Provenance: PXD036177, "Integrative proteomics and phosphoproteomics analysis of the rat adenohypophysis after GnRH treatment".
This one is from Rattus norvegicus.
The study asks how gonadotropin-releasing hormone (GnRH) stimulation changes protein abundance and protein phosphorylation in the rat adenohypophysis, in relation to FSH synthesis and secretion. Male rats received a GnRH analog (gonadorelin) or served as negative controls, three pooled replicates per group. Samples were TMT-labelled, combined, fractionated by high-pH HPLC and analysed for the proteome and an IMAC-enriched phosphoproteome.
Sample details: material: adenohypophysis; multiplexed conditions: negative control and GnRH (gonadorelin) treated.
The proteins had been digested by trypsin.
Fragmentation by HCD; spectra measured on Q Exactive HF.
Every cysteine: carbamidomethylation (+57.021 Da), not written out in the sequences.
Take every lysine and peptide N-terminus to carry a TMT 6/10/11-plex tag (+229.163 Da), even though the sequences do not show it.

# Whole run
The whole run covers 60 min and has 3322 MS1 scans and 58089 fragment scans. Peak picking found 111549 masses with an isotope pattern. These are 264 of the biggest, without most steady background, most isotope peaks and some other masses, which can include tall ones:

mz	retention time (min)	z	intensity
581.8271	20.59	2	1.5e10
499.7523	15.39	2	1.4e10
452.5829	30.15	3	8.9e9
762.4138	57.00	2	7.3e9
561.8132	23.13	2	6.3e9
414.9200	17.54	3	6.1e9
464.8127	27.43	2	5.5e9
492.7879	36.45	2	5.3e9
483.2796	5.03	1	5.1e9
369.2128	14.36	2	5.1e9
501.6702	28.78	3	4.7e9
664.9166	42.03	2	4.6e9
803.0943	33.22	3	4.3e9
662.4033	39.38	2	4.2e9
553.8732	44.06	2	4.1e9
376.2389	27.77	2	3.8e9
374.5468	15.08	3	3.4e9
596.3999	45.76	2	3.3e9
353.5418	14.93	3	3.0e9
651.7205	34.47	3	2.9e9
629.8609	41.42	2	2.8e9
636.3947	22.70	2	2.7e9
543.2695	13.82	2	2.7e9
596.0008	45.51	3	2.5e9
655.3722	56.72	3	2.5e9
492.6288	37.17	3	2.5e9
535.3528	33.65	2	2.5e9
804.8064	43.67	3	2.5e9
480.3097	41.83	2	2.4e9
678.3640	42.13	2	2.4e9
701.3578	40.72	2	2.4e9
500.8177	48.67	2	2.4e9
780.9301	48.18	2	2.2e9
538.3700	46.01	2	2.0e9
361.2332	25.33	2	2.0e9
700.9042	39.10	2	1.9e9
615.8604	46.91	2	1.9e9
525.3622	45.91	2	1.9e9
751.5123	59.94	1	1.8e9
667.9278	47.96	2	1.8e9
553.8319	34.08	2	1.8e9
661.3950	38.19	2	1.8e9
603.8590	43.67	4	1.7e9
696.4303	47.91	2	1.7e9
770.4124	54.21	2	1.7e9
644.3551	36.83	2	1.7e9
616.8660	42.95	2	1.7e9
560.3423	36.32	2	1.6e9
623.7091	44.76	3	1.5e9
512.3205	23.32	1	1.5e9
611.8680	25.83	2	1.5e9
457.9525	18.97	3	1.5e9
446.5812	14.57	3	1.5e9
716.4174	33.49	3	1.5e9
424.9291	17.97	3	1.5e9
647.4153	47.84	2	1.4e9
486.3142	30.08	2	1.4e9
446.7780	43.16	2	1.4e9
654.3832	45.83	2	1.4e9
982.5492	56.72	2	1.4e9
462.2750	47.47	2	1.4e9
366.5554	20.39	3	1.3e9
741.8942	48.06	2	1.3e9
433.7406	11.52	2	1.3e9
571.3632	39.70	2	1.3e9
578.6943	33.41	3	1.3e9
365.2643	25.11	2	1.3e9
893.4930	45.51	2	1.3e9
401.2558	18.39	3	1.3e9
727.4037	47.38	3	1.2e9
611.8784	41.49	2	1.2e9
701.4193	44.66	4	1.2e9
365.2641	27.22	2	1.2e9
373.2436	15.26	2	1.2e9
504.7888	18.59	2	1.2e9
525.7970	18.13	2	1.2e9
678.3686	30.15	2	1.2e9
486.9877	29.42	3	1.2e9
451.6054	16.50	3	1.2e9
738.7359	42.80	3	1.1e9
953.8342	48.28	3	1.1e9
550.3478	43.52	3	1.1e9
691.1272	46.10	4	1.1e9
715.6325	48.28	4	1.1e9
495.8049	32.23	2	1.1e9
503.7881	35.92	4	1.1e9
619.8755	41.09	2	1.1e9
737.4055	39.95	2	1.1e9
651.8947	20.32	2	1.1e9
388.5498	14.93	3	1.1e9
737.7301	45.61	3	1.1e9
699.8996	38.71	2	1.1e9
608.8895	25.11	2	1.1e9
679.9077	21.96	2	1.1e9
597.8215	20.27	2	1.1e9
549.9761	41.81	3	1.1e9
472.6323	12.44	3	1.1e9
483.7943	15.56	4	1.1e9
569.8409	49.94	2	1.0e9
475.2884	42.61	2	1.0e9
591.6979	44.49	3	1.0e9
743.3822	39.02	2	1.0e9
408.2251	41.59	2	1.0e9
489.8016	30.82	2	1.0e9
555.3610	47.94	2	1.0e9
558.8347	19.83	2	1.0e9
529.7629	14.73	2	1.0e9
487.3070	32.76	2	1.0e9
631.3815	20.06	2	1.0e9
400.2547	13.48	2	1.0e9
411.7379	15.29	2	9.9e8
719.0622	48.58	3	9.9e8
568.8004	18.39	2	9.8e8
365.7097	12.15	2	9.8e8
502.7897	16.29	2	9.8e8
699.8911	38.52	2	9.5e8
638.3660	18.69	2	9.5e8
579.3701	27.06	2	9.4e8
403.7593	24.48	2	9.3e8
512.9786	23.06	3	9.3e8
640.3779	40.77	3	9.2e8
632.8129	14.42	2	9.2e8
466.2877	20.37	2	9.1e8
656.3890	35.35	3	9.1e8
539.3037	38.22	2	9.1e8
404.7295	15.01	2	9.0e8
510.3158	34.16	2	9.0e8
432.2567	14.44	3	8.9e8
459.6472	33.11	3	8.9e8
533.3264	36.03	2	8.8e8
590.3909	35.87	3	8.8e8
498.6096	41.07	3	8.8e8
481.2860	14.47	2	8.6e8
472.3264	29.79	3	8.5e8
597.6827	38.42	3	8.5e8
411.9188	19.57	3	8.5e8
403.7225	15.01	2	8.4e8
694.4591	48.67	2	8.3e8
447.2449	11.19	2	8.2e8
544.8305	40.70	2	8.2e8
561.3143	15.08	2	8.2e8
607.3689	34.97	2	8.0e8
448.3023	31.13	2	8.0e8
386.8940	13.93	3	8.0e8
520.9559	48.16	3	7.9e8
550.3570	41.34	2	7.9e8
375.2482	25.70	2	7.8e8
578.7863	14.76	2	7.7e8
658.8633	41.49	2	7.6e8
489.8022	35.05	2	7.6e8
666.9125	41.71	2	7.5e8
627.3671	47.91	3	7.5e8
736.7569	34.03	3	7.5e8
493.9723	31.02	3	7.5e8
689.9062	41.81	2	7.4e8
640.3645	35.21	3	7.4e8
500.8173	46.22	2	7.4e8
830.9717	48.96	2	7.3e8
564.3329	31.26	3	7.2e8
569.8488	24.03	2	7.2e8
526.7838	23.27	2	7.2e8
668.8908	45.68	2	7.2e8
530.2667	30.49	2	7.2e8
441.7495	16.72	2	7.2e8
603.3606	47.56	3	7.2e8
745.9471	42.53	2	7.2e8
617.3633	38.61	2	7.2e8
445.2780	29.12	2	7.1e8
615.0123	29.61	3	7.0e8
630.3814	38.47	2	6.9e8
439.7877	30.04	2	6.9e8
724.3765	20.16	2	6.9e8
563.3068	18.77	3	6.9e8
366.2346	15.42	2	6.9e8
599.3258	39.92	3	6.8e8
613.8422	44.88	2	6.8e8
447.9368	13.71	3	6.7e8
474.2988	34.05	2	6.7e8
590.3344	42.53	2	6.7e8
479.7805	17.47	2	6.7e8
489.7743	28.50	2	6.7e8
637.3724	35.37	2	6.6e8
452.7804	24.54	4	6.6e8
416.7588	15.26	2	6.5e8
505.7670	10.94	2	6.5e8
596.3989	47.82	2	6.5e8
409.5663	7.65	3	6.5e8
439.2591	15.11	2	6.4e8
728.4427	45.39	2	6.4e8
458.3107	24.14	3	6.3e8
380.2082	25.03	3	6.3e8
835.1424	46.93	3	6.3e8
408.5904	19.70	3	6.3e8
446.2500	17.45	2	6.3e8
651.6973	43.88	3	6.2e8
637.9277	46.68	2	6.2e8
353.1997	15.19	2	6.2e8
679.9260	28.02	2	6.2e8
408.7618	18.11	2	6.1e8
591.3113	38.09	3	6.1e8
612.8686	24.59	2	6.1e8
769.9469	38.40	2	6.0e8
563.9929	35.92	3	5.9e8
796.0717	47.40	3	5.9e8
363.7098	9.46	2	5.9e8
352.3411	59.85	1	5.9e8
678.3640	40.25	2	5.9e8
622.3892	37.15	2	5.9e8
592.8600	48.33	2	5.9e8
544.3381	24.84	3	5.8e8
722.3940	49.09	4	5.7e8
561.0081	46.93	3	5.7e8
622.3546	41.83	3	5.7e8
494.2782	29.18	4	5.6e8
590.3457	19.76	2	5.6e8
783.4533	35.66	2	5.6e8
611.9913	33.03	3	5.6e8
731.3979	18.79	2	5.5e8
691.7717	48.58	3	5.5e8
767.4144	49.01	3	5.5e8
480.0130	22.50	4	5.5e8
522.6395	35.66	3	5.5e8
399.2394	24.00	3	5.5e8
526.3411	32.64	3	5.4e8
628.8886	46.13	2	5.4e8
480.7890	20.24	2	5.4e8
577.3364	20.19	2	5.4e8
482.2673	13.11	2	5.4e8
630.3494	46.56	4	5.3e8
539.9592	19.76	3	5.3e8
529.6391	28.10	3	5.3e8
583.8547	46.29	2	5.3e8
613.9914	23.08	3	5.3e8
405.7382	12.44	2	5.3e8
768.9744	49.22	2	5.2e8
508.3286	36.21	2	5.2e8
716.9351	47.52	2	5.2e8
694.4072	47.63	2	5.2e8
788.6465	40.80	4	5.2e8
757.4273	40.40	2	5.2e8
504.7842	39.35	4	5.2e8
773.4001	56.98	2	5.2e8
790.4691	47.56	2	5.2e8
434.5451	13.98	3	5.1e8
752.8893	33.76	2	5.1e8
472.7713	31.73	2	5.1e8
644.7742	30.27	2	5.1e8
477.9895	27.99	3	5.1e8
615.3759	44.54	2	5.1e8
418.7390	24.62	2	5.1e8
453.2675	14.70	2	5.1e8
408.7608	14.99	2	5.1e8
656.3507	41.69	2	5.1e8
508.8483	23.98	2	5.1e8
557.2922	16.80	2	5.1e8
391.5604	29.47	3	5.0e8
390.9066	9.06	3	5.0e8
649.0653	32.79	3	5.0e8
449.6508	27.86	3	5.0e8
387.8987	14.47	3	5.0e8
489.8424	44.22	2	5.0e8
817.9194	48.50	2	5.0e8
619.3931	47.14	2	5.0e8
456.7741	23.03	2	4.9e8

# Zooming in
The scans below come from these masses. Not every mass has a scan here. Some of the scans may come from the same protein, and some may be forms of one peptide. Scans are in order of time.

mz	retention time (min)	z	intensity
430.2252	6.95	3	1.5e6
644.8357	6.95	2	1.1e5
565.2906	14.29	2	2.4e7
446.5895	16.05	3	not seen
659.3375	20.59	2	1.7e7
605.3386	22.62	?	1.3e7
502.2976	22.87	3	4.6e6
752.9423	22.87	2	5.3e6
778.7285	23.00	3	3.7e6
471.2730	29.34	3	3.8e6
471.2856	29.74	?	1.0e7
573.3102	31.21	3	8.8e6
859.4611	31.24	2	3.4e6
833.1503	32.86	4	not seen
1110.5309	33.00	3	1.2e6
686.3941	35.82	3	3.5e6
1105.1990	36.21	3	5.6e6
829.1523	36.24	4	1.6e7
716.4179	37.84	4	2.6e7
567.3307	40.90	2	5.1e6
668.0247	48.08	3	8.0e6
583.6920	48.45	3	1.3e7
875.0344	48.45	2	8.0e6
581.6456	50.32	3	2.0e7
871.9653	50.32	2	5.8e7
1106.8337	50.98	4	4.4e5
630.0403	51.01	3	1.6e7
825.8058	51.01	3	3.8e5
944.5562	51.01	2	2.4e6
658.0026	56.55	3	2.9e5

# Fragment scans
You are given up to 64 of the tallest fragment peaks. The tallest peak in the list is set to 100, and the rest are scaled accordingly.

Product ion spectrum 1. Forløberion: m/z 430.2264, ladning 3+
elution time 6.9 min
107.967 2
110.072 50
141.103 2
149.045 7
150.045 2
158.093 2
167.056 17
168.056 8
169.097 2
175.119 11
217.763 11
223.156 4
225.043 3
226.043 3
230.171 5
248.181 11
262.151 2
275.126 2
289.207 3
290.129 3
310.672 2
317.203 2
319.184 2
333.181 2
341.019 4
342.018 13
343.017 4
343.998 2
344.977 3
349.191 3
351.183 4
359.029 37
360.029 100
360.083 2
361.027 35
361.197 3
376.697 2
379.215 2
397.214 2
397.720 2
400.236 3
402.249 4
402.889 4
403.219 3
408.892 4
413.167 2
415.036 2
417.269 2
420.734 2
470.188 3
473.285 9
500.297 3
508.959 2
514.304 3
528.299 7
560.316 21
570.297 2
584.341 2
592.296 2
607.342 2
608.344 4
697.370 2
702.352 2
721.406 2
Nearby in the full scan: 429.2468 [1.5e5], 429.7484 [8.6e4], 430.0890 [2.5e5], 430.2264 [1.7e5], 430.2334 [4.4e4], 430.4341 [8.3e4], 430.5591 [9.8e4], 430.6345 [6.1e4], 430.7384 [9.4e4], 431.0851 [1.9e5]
Peak assignments: 175.119 y1 +R, 402.249 y3 +NL, 473.285 y4 +A, 560.316 y5 +S, 697.370 y6 +H, 349.191 y6++, 317.203 b1 +S, 592.296 b3 +M(+15.99)Q, 158.093 y1-NH3, 528.299 b3-CH4SO, 289.207 a1, 408.892 p-CH4SO+++, 110.072 imm(H), 230.171 cleaved tag
Rank 1: SM(+15.99)QHSANLR
Conf.: 99%

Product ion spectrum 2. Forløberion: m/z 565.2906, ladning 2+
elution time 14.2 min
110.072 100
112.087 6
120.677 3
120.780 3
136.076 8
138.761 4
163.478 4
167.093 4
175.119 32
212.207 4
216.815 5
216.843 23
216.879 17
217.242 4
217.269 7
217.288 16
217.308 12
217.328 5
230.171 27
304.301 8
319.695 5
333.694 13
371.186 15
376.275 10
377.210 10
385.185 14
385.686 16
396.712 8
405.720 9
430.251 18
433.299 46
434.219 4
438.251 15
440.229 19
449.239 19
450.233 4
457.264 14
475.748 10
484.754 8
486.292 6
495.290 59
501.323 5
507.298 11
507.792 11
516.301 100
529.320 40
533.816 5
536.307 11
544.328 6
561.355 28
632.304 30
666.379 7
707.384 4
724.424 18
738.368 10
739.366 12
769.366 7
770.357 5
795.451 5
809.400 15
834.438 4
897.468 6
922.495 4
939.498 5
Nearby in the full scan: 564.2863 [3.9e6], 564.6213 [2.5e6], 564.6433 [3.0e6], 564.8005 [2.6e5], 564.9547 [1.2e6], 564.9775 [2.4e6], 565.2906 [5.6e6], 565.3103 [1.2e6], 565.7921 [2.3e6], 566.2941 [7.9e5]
Peak assignments: nothing assigned
Rank 1: no reliable match

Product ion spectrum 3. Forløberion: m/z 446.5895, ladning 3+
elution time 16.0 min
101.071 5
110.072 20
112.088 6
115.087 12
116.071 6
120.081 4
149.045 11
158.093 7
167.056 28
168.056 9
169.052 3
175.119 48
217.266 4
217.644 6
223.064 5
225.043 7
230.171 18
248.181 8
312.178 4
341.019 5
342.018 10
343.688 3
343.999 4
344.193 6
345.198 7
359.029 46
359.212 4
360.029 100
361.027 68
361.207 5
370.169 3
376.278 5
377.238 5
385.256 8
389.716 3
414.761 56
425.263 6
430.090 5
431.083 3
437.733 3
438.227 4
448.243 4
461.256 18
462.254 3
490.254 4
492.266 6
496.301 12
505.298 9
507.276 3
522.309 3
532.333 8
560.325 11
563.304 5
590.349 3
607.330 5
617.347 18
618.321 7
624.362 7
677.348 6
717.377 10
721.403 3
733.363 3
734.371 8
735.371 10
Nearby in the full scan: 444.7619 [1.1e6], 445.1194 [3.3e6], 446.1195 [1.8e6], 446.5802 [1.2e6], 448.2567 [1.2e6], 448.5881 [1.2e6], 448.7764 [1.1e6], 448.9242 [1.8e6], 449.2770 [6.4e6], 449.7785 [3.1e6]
Peak assignments: 175.119 y1 +R, 312.178 y2 +H, 425.263 y3 +L, 496.301 y4 +A, 624.362 y5 +Q, 361.207 y6++ +P, 389.716 y7++ +G, 461.256 b3 +SSG, 560.325 b4 +V, 617.347 b5 +G, 158.093 y1-NH3, 607.330 y5-NH3, 532.333 a4, 101.071 imm(Q), 110.072 imm(H), 112.088 imm(R-NH3), 230.171 cleaved tag
Rank 1: SSGVGPQALHR
Conf.: 99%

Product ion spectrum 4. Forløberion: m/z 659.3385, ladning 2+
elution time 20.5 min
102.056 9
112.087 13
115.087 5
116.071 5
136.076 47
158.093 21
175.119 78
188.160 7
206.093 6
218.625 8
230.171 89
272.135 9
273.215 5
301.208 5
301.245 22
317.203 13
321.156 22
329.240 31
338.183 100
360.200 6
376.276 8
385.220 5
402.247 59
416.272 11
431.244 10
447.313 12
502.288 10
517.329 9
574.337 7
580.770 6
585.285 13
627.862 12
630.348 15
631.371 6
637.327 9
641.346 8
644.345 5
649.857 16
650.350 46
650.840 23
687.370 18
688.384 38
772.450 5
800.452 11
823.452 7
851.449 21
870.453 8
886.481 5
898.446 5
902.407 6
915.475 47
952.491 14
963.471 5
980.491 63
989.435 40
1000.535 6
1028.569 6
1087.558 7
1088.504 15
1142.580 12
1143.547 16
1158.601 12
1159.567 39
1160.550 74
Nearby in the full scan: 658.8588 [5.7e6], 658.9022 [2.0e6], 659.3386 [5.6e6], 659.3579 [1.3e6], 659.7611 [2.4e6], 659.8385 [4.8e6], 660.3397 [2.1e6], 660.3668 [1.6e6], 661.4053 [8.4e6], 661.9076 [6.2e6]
Peak assignments: 175.119 y1 +R, 338.183 y2 +Y, 902.407 y7, 989.435 y8 +S, 329.240 b1 +V, 416.272 b2 +S, 574.337 b4 +TG, 688.384 b5 +N, 851.449 b6 +Y, 980.491 b7 +E, 1143.547 b8 +Y, 158.093 y1-NH3, 321.156 y2-NH3, 963.471 b7-NH3, 301.245 a1, 823.452 a6, 952.491 a7, 102.056 imm(E), 112.087 imm(R-NH3), 136.076 imm(Y), 230.171 cleaved tag
Rank 1: VSTGNYEYR
Conf.: 99%

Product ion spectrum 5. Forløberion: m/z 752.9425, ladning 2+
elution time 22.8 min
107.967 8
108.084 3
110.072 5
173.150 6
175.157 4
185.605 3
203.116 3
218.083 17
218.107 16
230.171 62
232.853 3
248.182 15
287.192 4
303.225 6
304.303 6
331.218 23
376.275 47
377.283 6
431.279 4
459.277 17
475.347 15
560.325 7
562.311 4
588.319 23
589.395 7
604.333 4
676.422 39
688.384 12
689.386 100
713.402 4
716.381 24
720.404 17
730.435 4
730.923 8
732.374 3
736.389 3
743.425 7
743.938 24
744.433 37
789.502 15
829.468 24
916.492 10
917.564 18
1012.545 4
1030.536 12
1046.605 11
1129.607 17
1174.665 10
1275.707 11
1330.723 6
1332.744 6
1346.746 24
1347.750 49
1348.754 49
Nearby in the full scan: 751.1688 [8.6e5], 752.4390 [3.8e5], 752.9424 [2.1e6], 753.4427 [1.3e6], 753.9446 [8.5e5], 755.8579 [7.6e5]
Peak assignments: 376.275 y1 +K, 475.347 y2 +V, 589.395 y3 +N, 676.422 y4 +S, 789.502 y5 +I, 917.564 y6 +Q, 1046.605 y7 +E, 1174.665 y8 +Q, 331.218 b1 +T, 459.277 b2 +Q, 588.319 b3 +E, 716.381 b4 +Q, 829.468 b5 +I, 916.492 b6 +S, 1030.536 b7 +N, 1129.607 b8 +V, 303.225 a1, 431.279 a2, 560.325 a3, 688.384 a4, 743.938 p-H2O++, 744.433 p-NH3++, 230.171 cleaved tag
Rank 1: TQEQISNVK
Conf.: 99%

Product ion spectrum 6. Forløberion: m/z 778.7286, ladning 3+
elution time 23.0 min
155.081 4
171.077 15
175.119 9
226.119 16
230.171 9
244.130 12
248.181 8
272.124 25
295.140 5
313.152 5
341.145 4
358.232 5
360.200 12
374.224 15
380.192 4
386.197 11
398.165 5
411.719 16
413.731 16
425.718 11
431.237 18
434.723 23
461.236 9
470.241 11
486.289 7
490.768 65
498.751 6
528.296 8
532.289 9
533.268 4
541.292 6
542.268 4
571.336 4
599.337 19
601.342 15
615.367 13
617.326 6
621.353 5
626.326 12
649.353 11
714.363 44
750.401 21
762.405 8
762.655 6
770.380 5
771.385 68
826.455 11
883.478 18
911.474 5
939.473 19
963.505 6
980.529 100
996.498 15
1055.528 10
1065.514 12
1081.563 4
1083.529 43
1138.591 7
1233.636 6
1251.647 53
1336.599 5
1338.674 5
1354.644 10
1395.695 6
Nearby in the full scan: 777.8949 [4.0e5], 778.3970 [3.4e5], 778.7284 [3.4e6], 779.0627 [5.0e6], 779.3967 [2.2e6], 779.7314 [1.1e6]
Peak assignments: 175.119 y1 +R, 360.200 y3 +GQ, 431.237 y4 +A, 601.342 y6 +GI, 826.455 y8 +PQ, 413.731 y8++, 883.478 y9 +G, 980.529 y10 +P, 490.768 y10++, 541.292 y11++ +T, 1138.591 y12 +G, 1251.647 y13 +P(+15.99), 626.326 y13++, 1338.674 y14 +S, 1395.695 y15 +G, 374.224 b2 +GS, 528.296 b4 +PG, 599.337 b5 +A, 714.363 b6 +D, 771.385 b7 +G, 939.473 b9 +PA, 996.498 b10 +G, 1083.529 b11 +S, 1354.644 b14 +P(+15.99)GT, 963.505 y10-NH3, 532.289 y11-H2O++, 1233.636 y13-H2O, 617.326 y13-H2O++, 1065.514 b11-H2O, 571.336 a5, 911.474 a9, 1055.528 a11, 155.081 internal PG, 171.077 internal P(+15.99)G, 226.119 internal PQ, 272.124 internal P(+15.99)GT, 313.152 internal SPGA, 341.145 internal PGAD, 380.192 internal PGPQ, 398.165 internal PGADG, 230.171 cleaved tag
Rank 1: GSPGADGPAGSP(+15.99)GTPGPQGIAGQR
Conf.: 90%

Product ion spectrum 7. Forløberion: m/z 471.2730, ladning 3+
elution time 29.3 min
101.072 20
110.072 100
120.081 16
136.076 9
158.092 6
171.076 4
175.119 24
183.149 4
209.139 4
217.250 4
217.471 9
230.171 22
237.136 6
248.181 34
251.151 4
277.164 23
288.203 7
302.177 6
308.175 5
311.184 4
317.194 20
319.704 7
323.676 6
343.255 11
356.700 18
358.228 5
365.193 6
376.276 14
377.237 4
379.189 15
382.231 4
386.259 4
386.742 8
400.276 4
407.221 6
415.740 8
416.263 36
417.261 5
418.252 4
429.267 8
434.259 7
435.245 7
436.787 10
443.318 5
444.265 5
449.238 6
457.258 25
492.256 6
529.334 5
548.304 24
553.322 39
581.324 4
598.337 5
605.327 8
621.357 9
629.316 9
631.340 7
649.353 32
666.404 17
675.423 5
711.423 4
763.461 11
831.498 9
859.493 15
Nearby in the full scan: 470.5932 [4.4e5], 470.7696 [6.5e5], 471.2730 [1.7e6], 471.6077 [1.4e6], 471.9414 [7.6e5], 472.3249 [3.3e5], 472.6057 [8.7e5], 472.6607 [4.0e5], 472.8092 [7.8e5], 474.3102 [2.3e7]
Peak assignments: 175.119 y1 +R, 317.194 y3 +AA, 416.263 y4 +V, 553.322 y5 +H, 277.164 y5++, 666.404 y6 +L, 763.461 y7 +P, 382.231 y7++, 377.237 b1 +F, 434.259 b2 +G, 548.304 b3 +N, 649.353 b4 +T, 859.493 b6 +PL, 158.092 y1-NH3, 631.340 b4-H2O, 621.357 a4, 831.498 a6, 209.139 internal HV-CO, 237.136 internal HV, 251.151 internal LH, 308.175 internal HVA, 110.072 imm(H), 120.081 imm(F), 230.171 cleaved tag
Rank 1: FGNTPLHVAAR
Conf.: 99%

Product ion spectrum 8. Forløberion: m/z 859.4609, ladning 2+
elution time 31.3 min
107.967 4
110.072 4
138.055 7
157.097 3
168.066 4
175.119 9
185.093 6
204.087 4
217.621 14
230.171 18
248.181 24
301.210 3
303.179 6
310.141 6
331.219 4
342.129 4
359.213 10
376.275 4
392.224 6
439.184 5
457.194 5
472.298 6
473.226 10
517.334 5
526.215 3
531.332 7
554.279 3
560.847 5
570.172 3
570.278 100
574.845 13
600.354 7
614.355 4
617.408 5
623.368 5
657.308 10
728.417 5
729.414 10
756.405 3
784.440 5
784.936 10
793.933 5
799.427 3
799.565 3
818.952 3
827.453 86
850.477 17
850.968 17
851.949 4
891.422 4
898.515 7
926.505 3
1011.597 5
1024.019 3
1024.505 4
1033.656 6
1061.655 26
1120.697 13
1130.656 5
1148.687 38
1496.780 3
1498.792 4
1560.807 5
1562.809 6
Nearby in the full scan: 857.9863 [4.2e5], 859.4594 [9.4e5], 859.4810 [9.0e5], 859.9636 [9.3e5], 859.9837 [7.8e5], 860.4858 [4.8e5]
Peak assignments: 175.119 y1 +R, 303.179 y2 +Q, 359.213 b1 +E, 472.298 b2 +L, 600.354 b3 +Q, 728.417 b4 +Q, 898.515 b6 +AV, 1011.597 b7 +L, 926.505 y8-CH4SO, 331.219 a1, 230.171 cleaved tag
Rank 1: ELQQAVLQM(+15.99)EQR
Conf.: 90%

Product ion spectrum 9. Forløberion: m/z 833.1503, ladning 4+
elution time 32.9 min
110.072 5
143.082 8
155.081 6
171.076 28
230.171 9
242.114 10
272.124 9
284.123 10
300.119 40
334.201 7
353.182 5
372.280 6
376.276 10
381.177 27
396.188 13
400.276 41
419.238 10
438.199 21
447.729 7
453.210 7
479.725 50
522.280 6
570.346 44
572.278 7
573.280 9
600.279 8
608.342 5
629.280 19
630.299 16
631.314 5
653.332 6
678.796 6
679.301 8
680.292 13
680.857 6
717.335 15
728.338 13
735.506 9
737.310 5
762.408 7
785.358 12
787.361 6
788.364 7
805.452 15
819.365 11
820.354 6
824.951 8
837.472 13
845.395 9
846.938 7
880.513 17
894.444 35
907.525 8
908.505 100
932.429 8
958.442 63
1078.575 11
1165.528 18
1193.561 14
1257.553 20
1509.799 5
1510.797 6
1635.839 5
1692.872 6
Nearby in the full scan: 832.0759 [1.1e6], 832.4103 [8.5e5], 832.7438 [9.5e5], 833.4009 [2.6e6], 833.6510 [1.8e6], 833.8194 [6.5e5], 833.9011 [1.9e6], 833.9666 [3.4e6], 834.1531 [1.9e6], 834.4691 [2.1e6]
Peak assignments: 573.280 y5, 630.299 y6 +G, 717.335 y7 +S, 845.395 y9 +GA, 958.442 y10 +P(+15.99), 479.725 y10++, 1257.553 y13 +P(+15.99)GE, 629.280 y13++, 819.365 y17++, 400.276 b2 +GL, 570.346 b4 +P(+15.99)G, 837.472 b7 +PP(+15.99)G, 908.505 b8 +A, 1078.575 b10 +P(+15.99)G, 1635.839 b15, 894.444 y10-CH4SO, 447.729 y10-CH4SO++, 1193.561 y13-CH4SO, 787.361 y17-CH4SO++, 372.280 a2, 880.513 a8, 143.082 internal P(+15.99)G-CO, 155.081 internal GP, 171.076 internal P(+15.99)G, 242.114 internal P(+15.99)GA, 284.123 internal PGE, 300.119 internal GEP(+15.99), 381.177 internal P(+15.99)GPP(+15.99), 396.188 internal P(+15.99)GPQ, 438.199 internal P(+15.99)GPP(+15.99)G, 453.210 internal P(+15.99)GPQG, 600.279 internal P(+15.99)GPQGF, 230.171 cleaved tag
Rank 1: GLP(+15.99)GPP(+15.99)GAP(+15.99)GPQGFQGPPGEP(+15.99)GEP(+15.99)GASGPM(+15.99)GPR
Conf.: 30%

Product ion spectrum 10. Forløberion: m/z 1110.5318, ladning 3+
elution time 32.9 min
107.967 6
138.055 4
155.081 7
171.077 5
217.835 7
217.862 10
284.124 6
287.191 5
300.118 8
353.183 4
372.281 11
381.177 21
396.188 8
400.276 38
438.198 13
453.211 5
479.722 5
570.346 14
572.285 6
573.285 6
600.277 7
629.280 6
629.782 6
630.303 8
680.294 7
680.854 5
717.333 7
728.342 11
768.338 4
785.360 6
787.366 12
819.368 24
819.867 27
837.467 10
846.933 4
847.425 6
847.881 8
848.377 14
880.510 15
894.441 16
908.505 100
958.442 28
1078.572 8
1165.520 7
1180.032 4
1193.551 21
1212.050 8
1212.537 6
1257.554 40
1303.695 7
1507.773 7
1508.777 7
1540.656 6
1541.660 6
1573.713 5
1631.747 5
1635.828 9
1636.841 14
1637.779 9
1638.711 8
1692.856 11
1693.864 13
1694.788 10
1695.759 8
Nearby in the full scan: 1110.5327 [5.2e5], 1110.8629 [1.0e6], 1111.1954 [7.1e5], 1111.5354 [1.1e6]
Peak assignments: 573.285 y5, 630.303 y6 +G, 717.333 y7 +S, 958.442 y10 +P(+15.99)GA, 479.722 y10++, 1257.554 y13 +P(+15.99)GE, 629.280 y13++, 819.368 y17++, 847.881 y18++ +G, 287.191 b1 +G, 400.276 b2 +L, 570.346 b4 +P(+15.99)G, 837.467 b7 +PP(+15.99)G, 908.505 b8 +A, 1078.572 b10 +P(+15.99)G, 1303.695 b12 +PQ, 1507.773 b14 +GF, 1635.828 b15 +Q, 1692.856 b16 +G, 894.441 y10-CH4SO, 1193.551 y13-CH4SO, 787.366 y17-CH4SO++, 372.281 a2, 880.510 a8, 155.081 internal GP, 171.077 internal P(+15.99)G, 284.124 internal PGE, 300.118 internal GEP(+15.99), 381.177 internal P(+15.99)GPP(+15.99), 396.188 internal P(+15.99)GPQ, 438.198 internal P(+15.99)GPP(+15.99)G, 453.211 internal P(+15.99)GPQG, 600.277 internal P(+15.99)GPQGF, 629.782 y13++ isotope, 819.867 y17++ isotope, 848.377 y18++ isotope, 1508.777 b14 isotope, 1636.841 b15 isotope, 1693.864 b16 isotope
Rank 1: GLP(+15.99)GPP(+15.99)GAP(+15.99)GPQGFQGPPGEP(+15.99)GEP(+15.99)GASGPM(+15.99)GPR
Conf.: 55%
Other candidates: GLP(+15.99)GPP(+15.99)GAP(+15.99)GPQGFQGPPGEP(+15.99)GEP(+15.99)GASGP(+15.99)MGPR 10%; GLP(+15.99)GPP(+15.99)GAP(+15.99)GPQGFQGPPGEP(+15.99)GEP(+15.99)GASGPMGP(+15.99)R 10%
The doubt is over which residue is modified.

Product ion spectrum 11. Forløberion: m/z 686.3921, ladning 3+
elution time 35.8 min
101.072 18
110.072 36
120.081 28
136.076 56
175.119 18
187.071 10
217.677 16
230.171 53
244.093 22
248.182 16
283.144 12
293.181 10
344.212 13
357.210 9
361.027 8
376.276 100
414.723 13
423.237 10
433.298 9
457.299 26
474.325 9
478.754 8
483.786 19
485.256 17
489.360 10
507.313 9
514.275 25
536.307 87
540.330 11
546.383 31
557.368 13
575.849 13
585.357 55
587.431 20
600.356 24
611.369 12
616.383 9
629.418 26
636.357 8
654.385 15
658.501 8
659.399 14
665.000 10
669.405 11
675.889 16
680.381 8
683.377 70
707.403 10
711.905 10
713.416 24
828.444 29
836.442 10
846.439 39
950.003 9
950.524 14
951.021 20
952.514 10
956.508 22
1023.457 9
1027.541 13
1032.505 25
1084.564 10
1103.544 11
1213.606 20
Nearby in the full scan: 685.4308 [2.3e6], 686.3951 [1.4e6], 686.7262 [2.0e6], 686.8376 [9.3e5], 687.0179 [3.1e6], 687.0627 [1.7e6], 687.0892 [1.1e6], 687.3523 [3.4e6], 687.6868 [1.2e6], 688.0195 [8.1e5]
Peak assignments: 376.276 y1 +K, 507.313 y2 +M, 636.357 y3 +E, 707.403 y4 +A, 836.442 y5 +E, 483.786 b4++, 540.330 b5++ +I, 575.849 b6++ +A, 611.369 b7++ +A, 675.889 b8++ +E, 680.381 p-H2O+++, 136.076 imm(Y), 230.171 cleaved tag
Rank 1: SKYEIAAEAEMK
Conf.: 99%

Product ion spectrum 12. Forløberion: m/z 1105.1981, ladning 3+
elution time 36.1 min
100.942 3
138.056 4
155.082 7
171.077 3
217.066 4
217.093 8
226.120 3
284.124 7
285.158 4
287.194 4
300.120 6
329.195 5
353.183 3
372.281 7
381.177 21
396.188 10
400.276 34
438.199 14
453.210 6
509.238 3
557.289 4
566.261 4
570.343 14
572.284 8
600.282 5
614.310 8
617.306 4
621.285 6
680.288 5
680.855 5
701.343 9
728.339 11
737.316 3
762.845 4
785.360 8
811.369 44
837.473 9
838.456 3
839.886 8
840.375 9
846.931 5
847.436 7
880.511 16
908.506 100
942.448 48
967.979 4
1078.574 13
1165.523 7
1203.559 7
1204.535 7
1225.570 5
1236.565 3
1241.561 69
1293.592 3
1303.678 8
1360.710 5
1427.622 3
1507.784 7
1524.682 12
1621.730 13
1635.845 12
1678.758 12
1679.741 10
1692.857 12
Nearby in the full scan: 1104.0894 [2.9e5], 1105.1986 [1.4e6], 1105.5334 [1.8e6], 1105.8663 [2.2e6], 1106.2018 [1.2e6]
Peak assignments: 329.195 y3 +GPR, 557.289 y5 +PM, 614.310 y6 +G, 701.343 y7 +S, 942.448 y10 +P(+15.99)GA, 1241.561 y13 +P(+15.99)GE, 621.285 y13++, 1427.622 y15 +GE, 1524.682 y16 +P, 762.845 y16++, 1621.730 y17 +P, 811.369 y17++, 1678.758 y18 +G, 839.886 y18++, 1203.559 y25++, 287.194 b1 +G, 400.276 b2 +L, 570.343 b4 +P(+15.99)G, 837.473 b7 +PP(+15.99)G, 908.506 b8 +A, 1078.574 b10 +P(+15.99)G, 1303.678 b12 +PQ, 1360.710 b13 +G, 1507.784 b14 +F, 1635.845 b15 +Q, 1692.857 b16 +G, 372.281 a2, 880.511 a8, 155.082 internal GP, 171.077 internal P(+15.99)G, 226.120 internal PQ, 284.124 internal PGE, 300.120 internal GEP(+15.99), 381.177 internal P(+15.99)GPP(+15.99), 396.188 internal P(+15.99)GPQ, 438.199 internal P(+15.99)GPP(+15.99)G, 453.210 internal P(+15.99)GPQG, 509.238 internal P(+15.99)GPP(+15.99)GA, 600.282 internal P(+15.99)GPQGF
Rank 1: GLP(+15.99)GPP(+15.99)GAP(+15.99)GPQGFQGPPGEP(+15.99)GEP(+15.99)GASGPMGPR
Conf.: 70%

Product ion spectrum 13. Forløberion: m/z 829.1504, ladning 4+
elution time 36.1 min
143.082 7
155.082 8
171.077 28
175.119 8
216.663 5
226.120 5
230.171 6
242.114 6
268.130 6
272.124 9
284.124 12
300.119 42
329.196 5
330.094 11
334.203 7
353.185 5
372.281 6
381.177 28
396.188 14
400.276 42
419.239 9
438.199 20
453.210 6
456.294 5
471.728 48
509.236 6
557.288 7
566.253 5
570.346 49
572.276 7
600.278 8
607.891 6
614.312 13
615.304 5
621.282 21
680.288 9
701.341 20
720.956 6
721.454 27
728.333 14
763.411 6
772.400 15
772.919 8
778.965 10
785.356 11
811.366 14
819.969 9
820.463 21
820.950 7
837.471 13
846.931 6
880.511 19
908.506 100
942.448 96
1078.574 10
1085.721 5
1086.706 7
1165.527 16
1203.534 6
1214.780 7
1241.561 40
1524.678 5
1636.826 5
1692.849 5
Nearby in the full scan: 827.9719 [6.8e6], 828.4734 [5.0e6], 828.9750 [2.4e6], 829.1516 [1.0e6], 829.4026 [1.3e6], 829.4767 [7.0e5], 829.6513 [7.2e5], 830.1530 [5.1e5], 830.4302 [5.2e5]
Peak assignments: 175.119 y1 +R, 329.196 y3 +GP, 557.288 y5 +PM, 614.312 y6 +G, 701.341 y7 +S, 942.448 y10 +P(+15.99)GA, 471.728 y10++, 1241.561 y13 +P(+15.99)GE, 621.282 y13++, 1524.678 y16 +PGE, 811.366 y17++ +P, 1203.534 y25++, 400.276 b2 +GL, 570.346 b4 +P(+15.99)G, 837.471 b7 +PP(+15.99)G, 908.506 b8 +A, 1078.574 b10 +P(+15.99)G, 1692.849 b16, 372.281 a2, 880.511 a8, 143.082 internal P(+15.99)G-CO, 155.082 internal GP, 171.077 internal P(+15.99)G, 226.120 internal PQ, 242.114 internal P(+15.99)GA, 268.130 internal P(+15.99)GP, 284.124 internal PGE, 300.119 internal GEP(+15.99), 381.177 internal P(+15.99)GPP(+15.99), 396.188 internal P(+15.99)GPQ, 438.199 internal P(+15.99)GPP(+15.99)G, 453.210 internal P(+15.99)GPQG, 509.236 internal P(+15.99)GPP(+15.99)GA, 600.278 internal P(+15.99)GPQGF, 230.171 cleaved tag
Rank 1: GLP(+15.99)GPP(+15.99)GAP(+15.99)GPQGFQGPPGEP(+15.99)GEP(+15.99)GASGPMGPR
Conf.: 40%

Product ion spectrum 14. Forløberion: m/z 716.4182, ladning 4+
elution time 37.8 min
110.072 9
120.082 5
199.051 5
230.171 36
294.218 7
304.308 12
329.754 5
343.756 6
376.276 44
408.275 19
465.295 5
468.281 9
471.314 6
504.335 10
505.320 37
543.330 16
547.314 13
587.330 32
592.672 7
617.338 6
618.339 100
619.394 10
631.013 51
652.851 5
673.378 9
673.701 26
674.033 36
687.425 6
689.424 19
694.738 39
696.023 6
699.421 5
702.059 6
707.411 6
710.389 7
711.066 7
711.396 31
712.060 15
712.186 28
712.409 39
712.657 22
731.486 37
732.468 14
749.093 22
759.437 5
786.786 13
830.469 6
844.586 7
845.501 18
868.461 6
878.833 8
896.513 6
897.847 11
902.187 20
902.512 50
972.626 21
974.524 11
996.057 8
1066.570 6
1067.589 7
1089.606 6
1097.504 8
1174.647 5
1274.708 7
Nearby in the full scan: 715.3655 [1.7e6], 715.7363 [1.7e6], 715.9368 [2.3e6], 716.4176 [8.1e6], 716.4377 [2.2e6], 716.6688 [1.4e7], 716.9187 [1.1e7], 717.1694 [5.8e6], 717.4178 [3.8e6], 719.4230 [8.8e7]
Peak assignments: 376.276 y1 +K, 505.320 y2 +E, 731.486 y4 +LL, 844.586 y5 +I, 972.626 y6 +Q, 845.501 y10++, 294.218 b1++ +K, 343.756 b2++ +V, 408.275 b3++ +E, 465.295 b4++ +N, 587.330 b6++ +ED, 652.851 b7++ +M, 592.672 b9+++ +NK, 631.013 b10+++ +D, 673.701 b11+++ +Q, 1066.570 b12++ +I, 711.396 b12+++, 749.093 b13+++ +L, 786.786 b14+++ +L, 230.171 cleaved tag, 674.033 b11+++ isotope
Rank 1: KVENEDMNKDQILLEK
Conf.: 99%

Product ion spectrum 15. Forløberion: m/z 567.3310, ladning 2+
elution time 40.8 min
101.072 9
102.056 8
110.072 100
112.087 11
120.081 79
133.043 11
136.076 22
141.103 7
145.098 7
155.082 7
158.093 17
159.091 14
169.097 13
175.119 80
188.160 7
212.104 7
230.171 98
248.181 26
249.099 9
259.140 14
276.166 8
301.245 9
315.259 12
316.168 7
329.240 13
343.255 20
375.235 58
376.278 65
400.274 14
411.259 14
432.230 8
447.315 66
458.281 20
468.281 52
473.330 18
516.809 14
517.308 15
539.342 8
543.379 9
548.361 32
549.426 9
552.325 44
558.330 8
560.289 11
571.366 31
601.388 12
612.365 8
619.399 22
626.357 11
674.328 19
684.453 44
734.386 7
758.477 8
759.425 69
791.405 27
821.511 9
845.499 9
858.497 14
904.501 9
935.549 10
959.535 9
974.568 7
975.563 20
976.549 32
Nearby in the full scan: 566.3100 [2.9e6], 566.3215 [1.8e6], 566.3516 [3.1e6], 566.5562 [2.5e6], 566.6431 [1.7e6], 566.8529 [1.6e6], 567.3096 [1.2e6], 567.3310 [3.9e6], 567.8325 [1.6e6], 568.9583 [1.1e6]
Peak assignments: 175.119 y1 +R, 276.166 y2 +T, 375.235 y3 +V, 734.386 y6 +PFD, 791.405 y7 +G, 343.255 b1 +L, 400.274 b2 +G, 759.425 b5 +PFD, 858.497 b6 +V, 959.535 b7 +T, 158.093 y1-NH3, 259.140 y2-NH3, 315.259 a1, 558.330 p-H2O++, 112.087 imm(R-NH3), 120.081 imm(F), 230.171 cleaved tag
Rank 1: LGPFDVTR
Conf.: 99%
Further peaks fit a co-eluting peptide: VELLHNPAFCSM(+15.99)ATAK (4+), giving 376.278 y1, 447.315 y2, 458.281 b2, 548.361 y3, 571.366 b3, 619.399 y4, 684.453 b4, 821.511 b5, 935.549 b6

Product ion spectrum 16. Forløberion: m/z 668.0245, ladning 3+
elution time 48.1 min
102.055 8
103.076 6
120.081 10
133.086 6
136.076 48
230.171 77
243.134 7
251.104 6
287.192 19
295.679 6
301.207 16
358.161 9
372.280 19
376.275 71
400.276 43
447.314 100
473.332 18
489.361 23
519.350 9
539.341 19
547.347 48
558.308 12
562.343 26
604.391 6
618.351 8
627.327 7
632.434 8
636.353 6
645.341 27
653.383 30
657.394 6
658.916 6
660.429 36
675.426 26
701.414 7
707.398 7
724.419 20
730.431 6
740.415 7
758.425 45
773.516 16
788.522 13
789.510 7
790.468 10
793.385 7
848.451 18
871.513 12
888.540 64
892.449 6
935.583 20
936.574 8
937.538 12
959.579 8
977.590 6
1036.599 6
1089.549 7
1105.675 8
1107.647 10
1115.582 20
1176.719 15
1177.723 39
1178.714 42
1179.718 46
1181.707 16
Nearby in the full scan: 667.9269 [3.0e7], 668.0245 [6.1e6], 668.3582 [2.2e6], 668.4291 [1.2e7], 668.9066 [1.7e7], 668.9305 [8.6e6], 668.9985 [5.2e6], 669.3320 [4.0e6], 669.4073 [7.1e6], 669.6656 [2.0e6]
Peak assignments: 376.275 y1 +K, 539.341 y2 +Y, 653.383 y3 +N, 724.419 y4 +A, 558.308 b3 +NVD, 645.341 b4 +S, 758.425 b5 +I, 871.513 b6 +L, 1115.582 b8 +ED, 636.353 y3-NH3, 707.398 y4-NH3, 627.327 b4-H2O, 740.415 b5-H2O, 730.431 a5, 358.161 internal LED, 102.055 imm(E), 136.076 imm(Y), 230.171 cleaved tag
Rank 1: NVDSILEDYANYK
Conf.: 99%
Further peaks fit a co-eluting peptide: GLFIIDAK (2+), giving 400.276 b2, 447.314 y2, 547.347 b3, 562.343 y3, 660.429 b4, 675.426 y4, 773.516 b5, 888.540 b6, 935.583 y6, 959.579 b7

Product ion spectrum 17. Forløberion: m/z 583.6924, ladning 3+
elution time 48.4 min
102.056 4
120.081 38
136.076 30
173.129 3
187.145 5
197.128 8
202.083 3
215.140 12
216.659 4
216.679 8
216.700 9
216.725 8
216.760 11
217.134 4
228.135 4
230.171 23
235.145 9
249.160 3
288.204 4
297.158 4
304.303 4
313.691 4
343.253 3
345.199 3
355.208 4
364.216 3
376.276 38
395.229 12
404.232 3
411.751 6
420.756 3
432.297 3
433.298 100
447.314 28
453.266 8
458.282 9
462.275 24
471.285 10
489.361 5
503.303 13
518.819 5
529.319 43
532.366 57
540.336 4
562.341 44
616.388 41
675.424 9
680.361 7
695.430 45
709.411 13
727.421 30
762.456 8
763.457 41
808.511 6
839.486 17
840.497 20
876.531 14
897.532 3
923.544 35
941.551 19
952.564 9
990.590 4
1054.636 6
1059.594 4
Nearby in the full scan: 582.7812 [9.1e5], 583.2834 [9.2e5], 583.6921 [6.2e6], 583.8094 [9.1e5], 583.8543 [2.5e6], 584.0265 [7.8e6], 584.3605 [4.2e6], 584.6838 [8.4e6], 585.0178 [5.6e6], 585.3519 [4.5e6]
Peak assignments: 376.276 y1 +K, 433.298 y2 +G, 532.366 y3 +V, 695.430 y4 +Y, 808.511 y5 +L, 345.199 b1 +D, 458.282 b2 +I, 529.319 b3 +A, 727.421 b5 +PT, 840.497 b6 +L, 941.551 b7 +T, 1054.636 b8 +L, 709.411 b5-H2O, 923.544 b7-H2O, 187.145 internal TL-CO, 197.128 internal TL-H2O, 215.140 internal TL, 136.076 imm(Y), 230.171 cleaved tag
Rank 1: DIAPTLTLYVGK
Conf.: 99%
Further peaks fit a co-eluting peptide: SSVLFLNSLDAK (3+), giving 404.232 b2, 447.314 y2, 503.303 b3, 562.341 y3, 616.388 b4, 675.424 y4, 762.456 y5, 763.457 b5, 990.590 b7

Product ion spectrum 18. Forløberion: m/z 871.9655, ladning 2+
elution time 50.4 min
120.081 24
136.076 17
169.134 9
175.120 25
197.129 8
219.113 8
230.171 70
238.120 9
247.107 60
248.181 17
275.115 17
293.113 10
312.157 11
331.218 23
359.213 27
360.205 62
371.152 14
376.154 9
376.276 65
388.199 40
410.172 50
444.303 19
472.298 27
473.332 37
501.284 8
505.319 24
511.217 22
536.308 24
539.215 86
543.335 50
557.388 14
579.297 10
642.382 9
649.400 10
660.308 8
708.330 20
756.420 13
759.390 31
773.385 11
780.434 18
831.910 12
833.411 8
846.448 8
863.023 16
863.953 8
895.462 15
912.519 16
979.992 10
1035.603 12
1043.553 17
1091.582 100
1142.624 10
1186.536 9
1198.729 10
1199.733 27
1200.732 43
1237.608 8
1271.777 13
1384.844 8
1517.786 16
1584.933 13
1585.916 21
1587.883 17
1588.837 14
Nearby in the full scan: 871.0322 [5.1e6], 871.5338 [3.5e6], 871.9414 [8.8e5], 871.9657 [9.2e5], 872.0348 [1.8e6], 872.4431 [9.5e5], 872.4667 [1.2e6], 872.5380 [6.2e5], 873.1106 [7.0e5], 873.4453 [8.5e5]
Peak assignments: 175.120 y1 +R, 579.297 y4 +QFE, 708.330 y5 +E, 1186.536 y9, 331.218 b1 +T, 444.303 b2 +I, 557.388 b3 +I, 1035.603 b7, 120.081 imm(F), 136.076 imm(Y), 230.171 cleaved tag
Rank 1: TIISYIDEQFER
Conf.: 90%

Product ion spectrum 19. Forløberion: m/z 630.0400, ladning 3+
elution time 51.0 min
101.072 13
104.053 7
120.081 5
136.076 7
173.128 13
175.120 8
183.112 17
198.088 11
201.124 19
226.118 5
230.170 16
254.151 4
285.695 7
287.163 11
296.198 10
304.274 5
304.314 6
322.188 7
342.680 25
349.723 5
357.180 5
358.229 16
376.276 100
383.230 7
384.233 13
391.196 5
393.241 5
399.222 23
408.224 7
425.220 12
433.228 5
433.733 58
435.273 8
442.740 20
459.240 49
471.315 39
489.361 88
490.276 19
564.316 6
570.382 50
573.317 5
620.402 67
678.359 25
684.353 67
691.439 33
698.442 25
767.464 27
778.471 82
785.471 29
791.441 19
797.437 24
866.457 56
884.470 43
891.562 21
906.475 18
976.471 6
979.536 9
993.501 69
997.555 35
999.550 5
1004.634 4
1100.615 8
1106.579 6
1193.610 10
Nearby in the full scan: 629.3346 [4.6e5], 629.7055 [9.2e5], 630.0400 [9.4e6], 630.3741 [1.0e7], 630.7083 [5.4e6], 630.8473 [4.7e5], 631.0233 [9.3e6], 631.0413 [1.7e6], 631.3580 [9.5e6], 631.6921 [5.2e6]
Peak assignments: 376.276 y1 +K, 489.361 y2 +I, 620.402 y3 +M, 691.439 y4 +A, 778.471 y5 +S, 891.562 y6 +I, 1004.634 y7 +L, 459.240 b2 +ND, 684.353 b4 +PQ, 797.437 b5 +L, 884.470 b6 +S, 997.555 b7 +L, 866.457 b6-H2O, 979.536 b7-H2O, 173.128 internal LS-CO, 183.112 internal LS-H2O, 201.124 internal LS, 226.118 internal PQ, 101.072 imm(Q), 104.053 imm(M), 230.170 cleaved tag
Rank 1: NDPQLSLISAMIK
Conf.: 99%

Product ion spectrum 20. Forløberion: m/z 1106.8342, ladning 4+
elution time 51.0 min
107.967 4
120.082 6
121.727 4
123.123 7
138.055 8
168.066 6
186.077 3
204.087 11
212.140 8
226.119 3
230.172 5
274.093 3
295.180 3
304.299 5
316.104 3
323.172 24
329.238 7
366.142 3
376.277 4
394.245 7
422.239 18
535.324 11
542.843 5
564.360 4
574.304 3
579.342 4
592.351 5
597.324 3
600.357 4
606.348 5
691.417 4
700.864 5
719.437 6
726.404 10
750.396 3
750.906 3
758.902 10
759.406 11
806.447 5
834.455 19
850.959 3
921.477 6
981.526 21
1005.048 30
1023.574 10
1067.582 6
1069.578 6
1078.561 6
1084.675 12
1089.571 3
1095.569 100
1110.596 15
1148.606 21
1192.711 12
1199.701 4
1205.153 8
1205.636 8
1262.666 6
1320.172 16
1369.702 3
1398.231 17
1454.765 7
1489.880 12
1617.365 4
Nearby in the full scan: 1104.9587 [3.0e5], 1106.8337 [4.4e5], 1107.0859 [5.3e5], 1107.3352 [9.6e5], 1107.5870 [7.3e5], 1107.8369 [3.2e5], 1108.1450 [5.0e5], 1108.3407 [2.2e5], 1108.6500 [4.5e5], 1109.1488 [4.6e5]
Peak assignments: 1084.675 y8, 542.843 y8++, 1199.701 y9 +D, 600.357 y9++, 1005.048 y16++, 1069.578 y17++ +E, 1148.606 y19++ +TG, 1205.153 y20++ +I, 1262.666 y21++ +D, 1320.172 y22++ +D, 1369.702 y23++ +V, 1398.231 y24++ +G, 1454.765 y25++ +L, 1110.596 y29+++, 329.238 b1 +V, 606.348 b3 +YN, 719.437 b4 +L, 834.455 b5 +D, 981.526 b6 +F, 1095.569 b7 +N, 1089.571 y18-NH3++, 1078.561 b7-NH3, 1067.582 a7, 226.119 internal PQ, 323.172 internal PPQ, 422.239 internal PPQV, 535.324 internal PPQVL, 592.351 internal PPQVLG, 120.082 imm(F), 230.172 cleaved tag
Rank 1: VYNLDFNPPQVLGVDDITGEPLVQQEDDKPEALAAR
Conf.: 90%

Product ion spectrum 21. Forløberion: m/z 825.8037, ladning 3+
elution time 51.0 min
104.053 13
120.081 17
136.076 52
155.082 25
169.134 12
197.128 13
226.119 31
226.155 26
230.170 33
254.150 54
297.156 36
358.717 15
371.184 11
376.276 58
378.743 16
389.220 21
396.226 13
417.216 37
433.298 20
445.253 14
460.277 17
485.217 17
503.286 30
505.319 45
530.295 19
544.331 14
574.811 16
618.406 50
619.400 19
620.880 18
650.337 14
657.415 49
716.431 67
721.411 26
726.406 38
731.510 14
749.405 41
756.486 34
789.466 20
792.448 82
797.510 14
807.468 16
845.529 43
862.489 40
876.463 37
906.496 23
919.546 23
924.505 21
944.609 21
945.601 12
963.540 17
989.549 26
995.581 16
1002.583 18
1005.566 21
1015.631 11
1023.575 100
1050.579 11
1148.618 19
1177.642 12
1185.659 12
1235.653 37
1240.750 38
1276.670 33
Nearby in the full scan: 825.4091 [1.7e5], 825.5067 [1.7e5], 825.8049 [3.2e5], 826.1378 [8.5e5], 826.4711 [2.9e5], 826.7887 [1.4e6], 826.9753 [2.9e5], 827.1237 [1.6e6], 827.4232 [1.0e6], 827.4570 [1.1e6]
Peak assignments: 376.276 y1 +K, 505.319 y2 +E, 618.406 y3 +L, 845.529 y5 +NL, 944.609 y6 +V, 1015.631 y7 +A, 1240.750 y9 +PQ, 620.880 y9++, 807.468 y13++, 650.337 b4, 749.405 b5 +V, 862.489 b6 +L, 963.540 b7 +T, 1148.618 b9 +NA, 1235.653 b10 +S, 721.411 a5, 297.156 internal PQA, 396.226 internal PQAV, 120.081 imm(F), 230.170 cleaved tag
Rank 1: DFASVLTNASPQAVNLLEK
Conf.: 99%

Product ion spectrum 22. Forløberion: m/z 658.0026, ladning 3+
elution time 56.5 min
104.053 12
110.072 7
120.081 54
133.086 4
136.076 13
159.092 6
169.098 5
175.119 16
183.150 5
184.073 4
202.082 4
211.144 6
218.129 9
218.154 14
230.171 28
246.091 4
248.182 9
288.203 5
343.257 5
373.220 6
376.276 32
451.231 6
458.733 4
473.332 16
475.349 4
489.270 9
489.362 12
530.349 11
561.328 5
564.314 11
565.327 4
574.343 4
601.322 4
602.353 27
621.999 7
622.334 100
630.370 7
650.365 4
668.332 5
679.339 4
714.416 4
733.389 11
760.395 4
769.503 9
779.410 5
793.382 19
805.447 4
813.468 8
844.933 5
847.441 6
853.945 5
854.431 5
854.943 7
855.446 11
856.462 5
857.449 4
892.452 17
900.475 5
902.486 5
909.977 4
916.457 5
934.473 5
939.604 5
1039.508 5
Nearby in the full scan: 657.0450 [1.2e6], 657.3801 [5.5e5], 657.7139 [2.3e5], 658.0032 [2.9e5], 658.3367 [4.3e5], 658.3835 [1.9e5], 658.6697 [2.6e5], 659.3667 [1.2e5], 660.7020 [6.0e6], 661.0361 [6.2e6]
Peak assignments: nothing assigned
Rank 1: unidentified

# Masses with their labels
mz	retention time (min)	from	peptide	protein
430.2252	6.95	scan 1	SM(+15.99)QHSANLR	Nebl
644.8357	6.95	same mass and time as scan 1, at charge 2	SM(+15.99)QHSANLR	Nebl
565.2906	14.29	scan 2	unknown	-
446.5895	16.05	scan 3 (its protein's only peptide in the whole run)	SSGVGPQALHR	Cenpa (rests on one peptide)
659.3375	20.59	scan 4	VSTGNYEYR	Pick1
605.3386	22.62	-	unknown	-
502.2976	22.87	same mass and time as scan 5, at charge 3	TQEQISNVK	Nebl
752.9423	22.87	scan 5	TQEQISNVK	Nebl
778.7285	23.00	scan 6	GSPGADGPAGSP(+15.99)GTPGPQGIAGQR	Col1a1
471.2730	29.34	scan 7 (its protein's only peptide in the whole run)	FGNTPLHVAAR	Ankrd52 (rests on one peptide)
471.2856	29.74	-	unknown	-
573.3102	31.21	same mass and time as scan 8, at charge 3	ELQQAVLQM(+15.99)EQR	Nucb1
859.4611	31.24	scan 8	ELQQAVLQM(+15.99)EQR	Nucb1
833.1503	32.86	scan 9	GLP(+15.99)GPP(+15.99)GAP(+15.99)GPQGFQGPPGEP(+15.99)GEP(+15.99)GASGPM(+15.99)GPR (only a guess)	Col1a1, if the peptide is right
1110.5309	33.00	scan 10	GLP(+15.99)GPP(+15.99)GAP(+15.99)GPQGFQGPPGEP(+15.99)GEP(+15.99)GASGPM(+15.99)GPR (uncertain)	Col1a1, if the peptide is right
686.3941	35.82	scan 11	SKYEIAAEAEMK	Rfc1
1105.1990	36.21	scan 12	GLP(+15.99)GPP(+15.99)GAP(+15.99)GPQGFQGPPGEP(+15.99)GEP(+15.99)GASGPMGPR (uncertain)	Col1a1, if the peptide is right
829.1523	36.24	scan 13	GLP(+15.99)GPP(+15.99)GAP(+15.99)GPQGFQGPPGEP(+15.99)GEP(+15.99)GASGPMGPR (only a guess)	Col1a1, if the peptide is right
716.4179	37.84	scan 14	KVENEDMNKDQILLEK	Septin2
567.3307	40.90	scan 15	LGPFDVTR	Rfc1
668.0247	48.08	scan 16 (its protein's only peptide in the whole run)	NVDSILEDYANYK	Morf4l1 (rests on one peptide)
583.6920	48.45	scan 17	DIAPTLTLYVGK	Hp
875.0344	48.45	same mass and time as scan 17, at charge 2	DIAPTLTLYVGK	Hp
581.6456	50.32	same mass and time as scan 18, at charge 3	TIISYIDEQFER	Septin2
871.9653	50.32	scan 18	TIISYIDEQFER	Septin2
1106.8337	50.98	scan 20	VYNLDFNPPQVLGVDDITGEPLVQQEDDKPEALAAR	Ak4
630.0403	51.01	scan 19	NDPQLSLISAMIK	Stam
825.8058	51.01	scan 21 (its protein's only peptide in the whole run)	DFASVLTNASPQAVNLLEK	Mapk12 (rests on one peptide)
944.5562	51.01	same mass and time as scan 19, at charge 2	NDPQLSLISAMIK	Stam
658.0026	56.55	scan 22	unknown	-

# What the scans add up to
- Scans 1 and 5: 2 peptides of Lasp-2 (Nebl, A6JM82). These scans cover residues 113-121 and 205-213 of its 270 residues.
- Scans 11 and 15: 2 peptides of Replication factor C subunit 1 (Rfc1, A6JDF1). These scans cover residues 483-494 and 829-836 of its 1131 residues.
- Scans 14 and 18: 2 peptides of Septin-2 (Septin2, Q91Y81). These scans cover residues 117-128 and 310-325 of its 361 residues.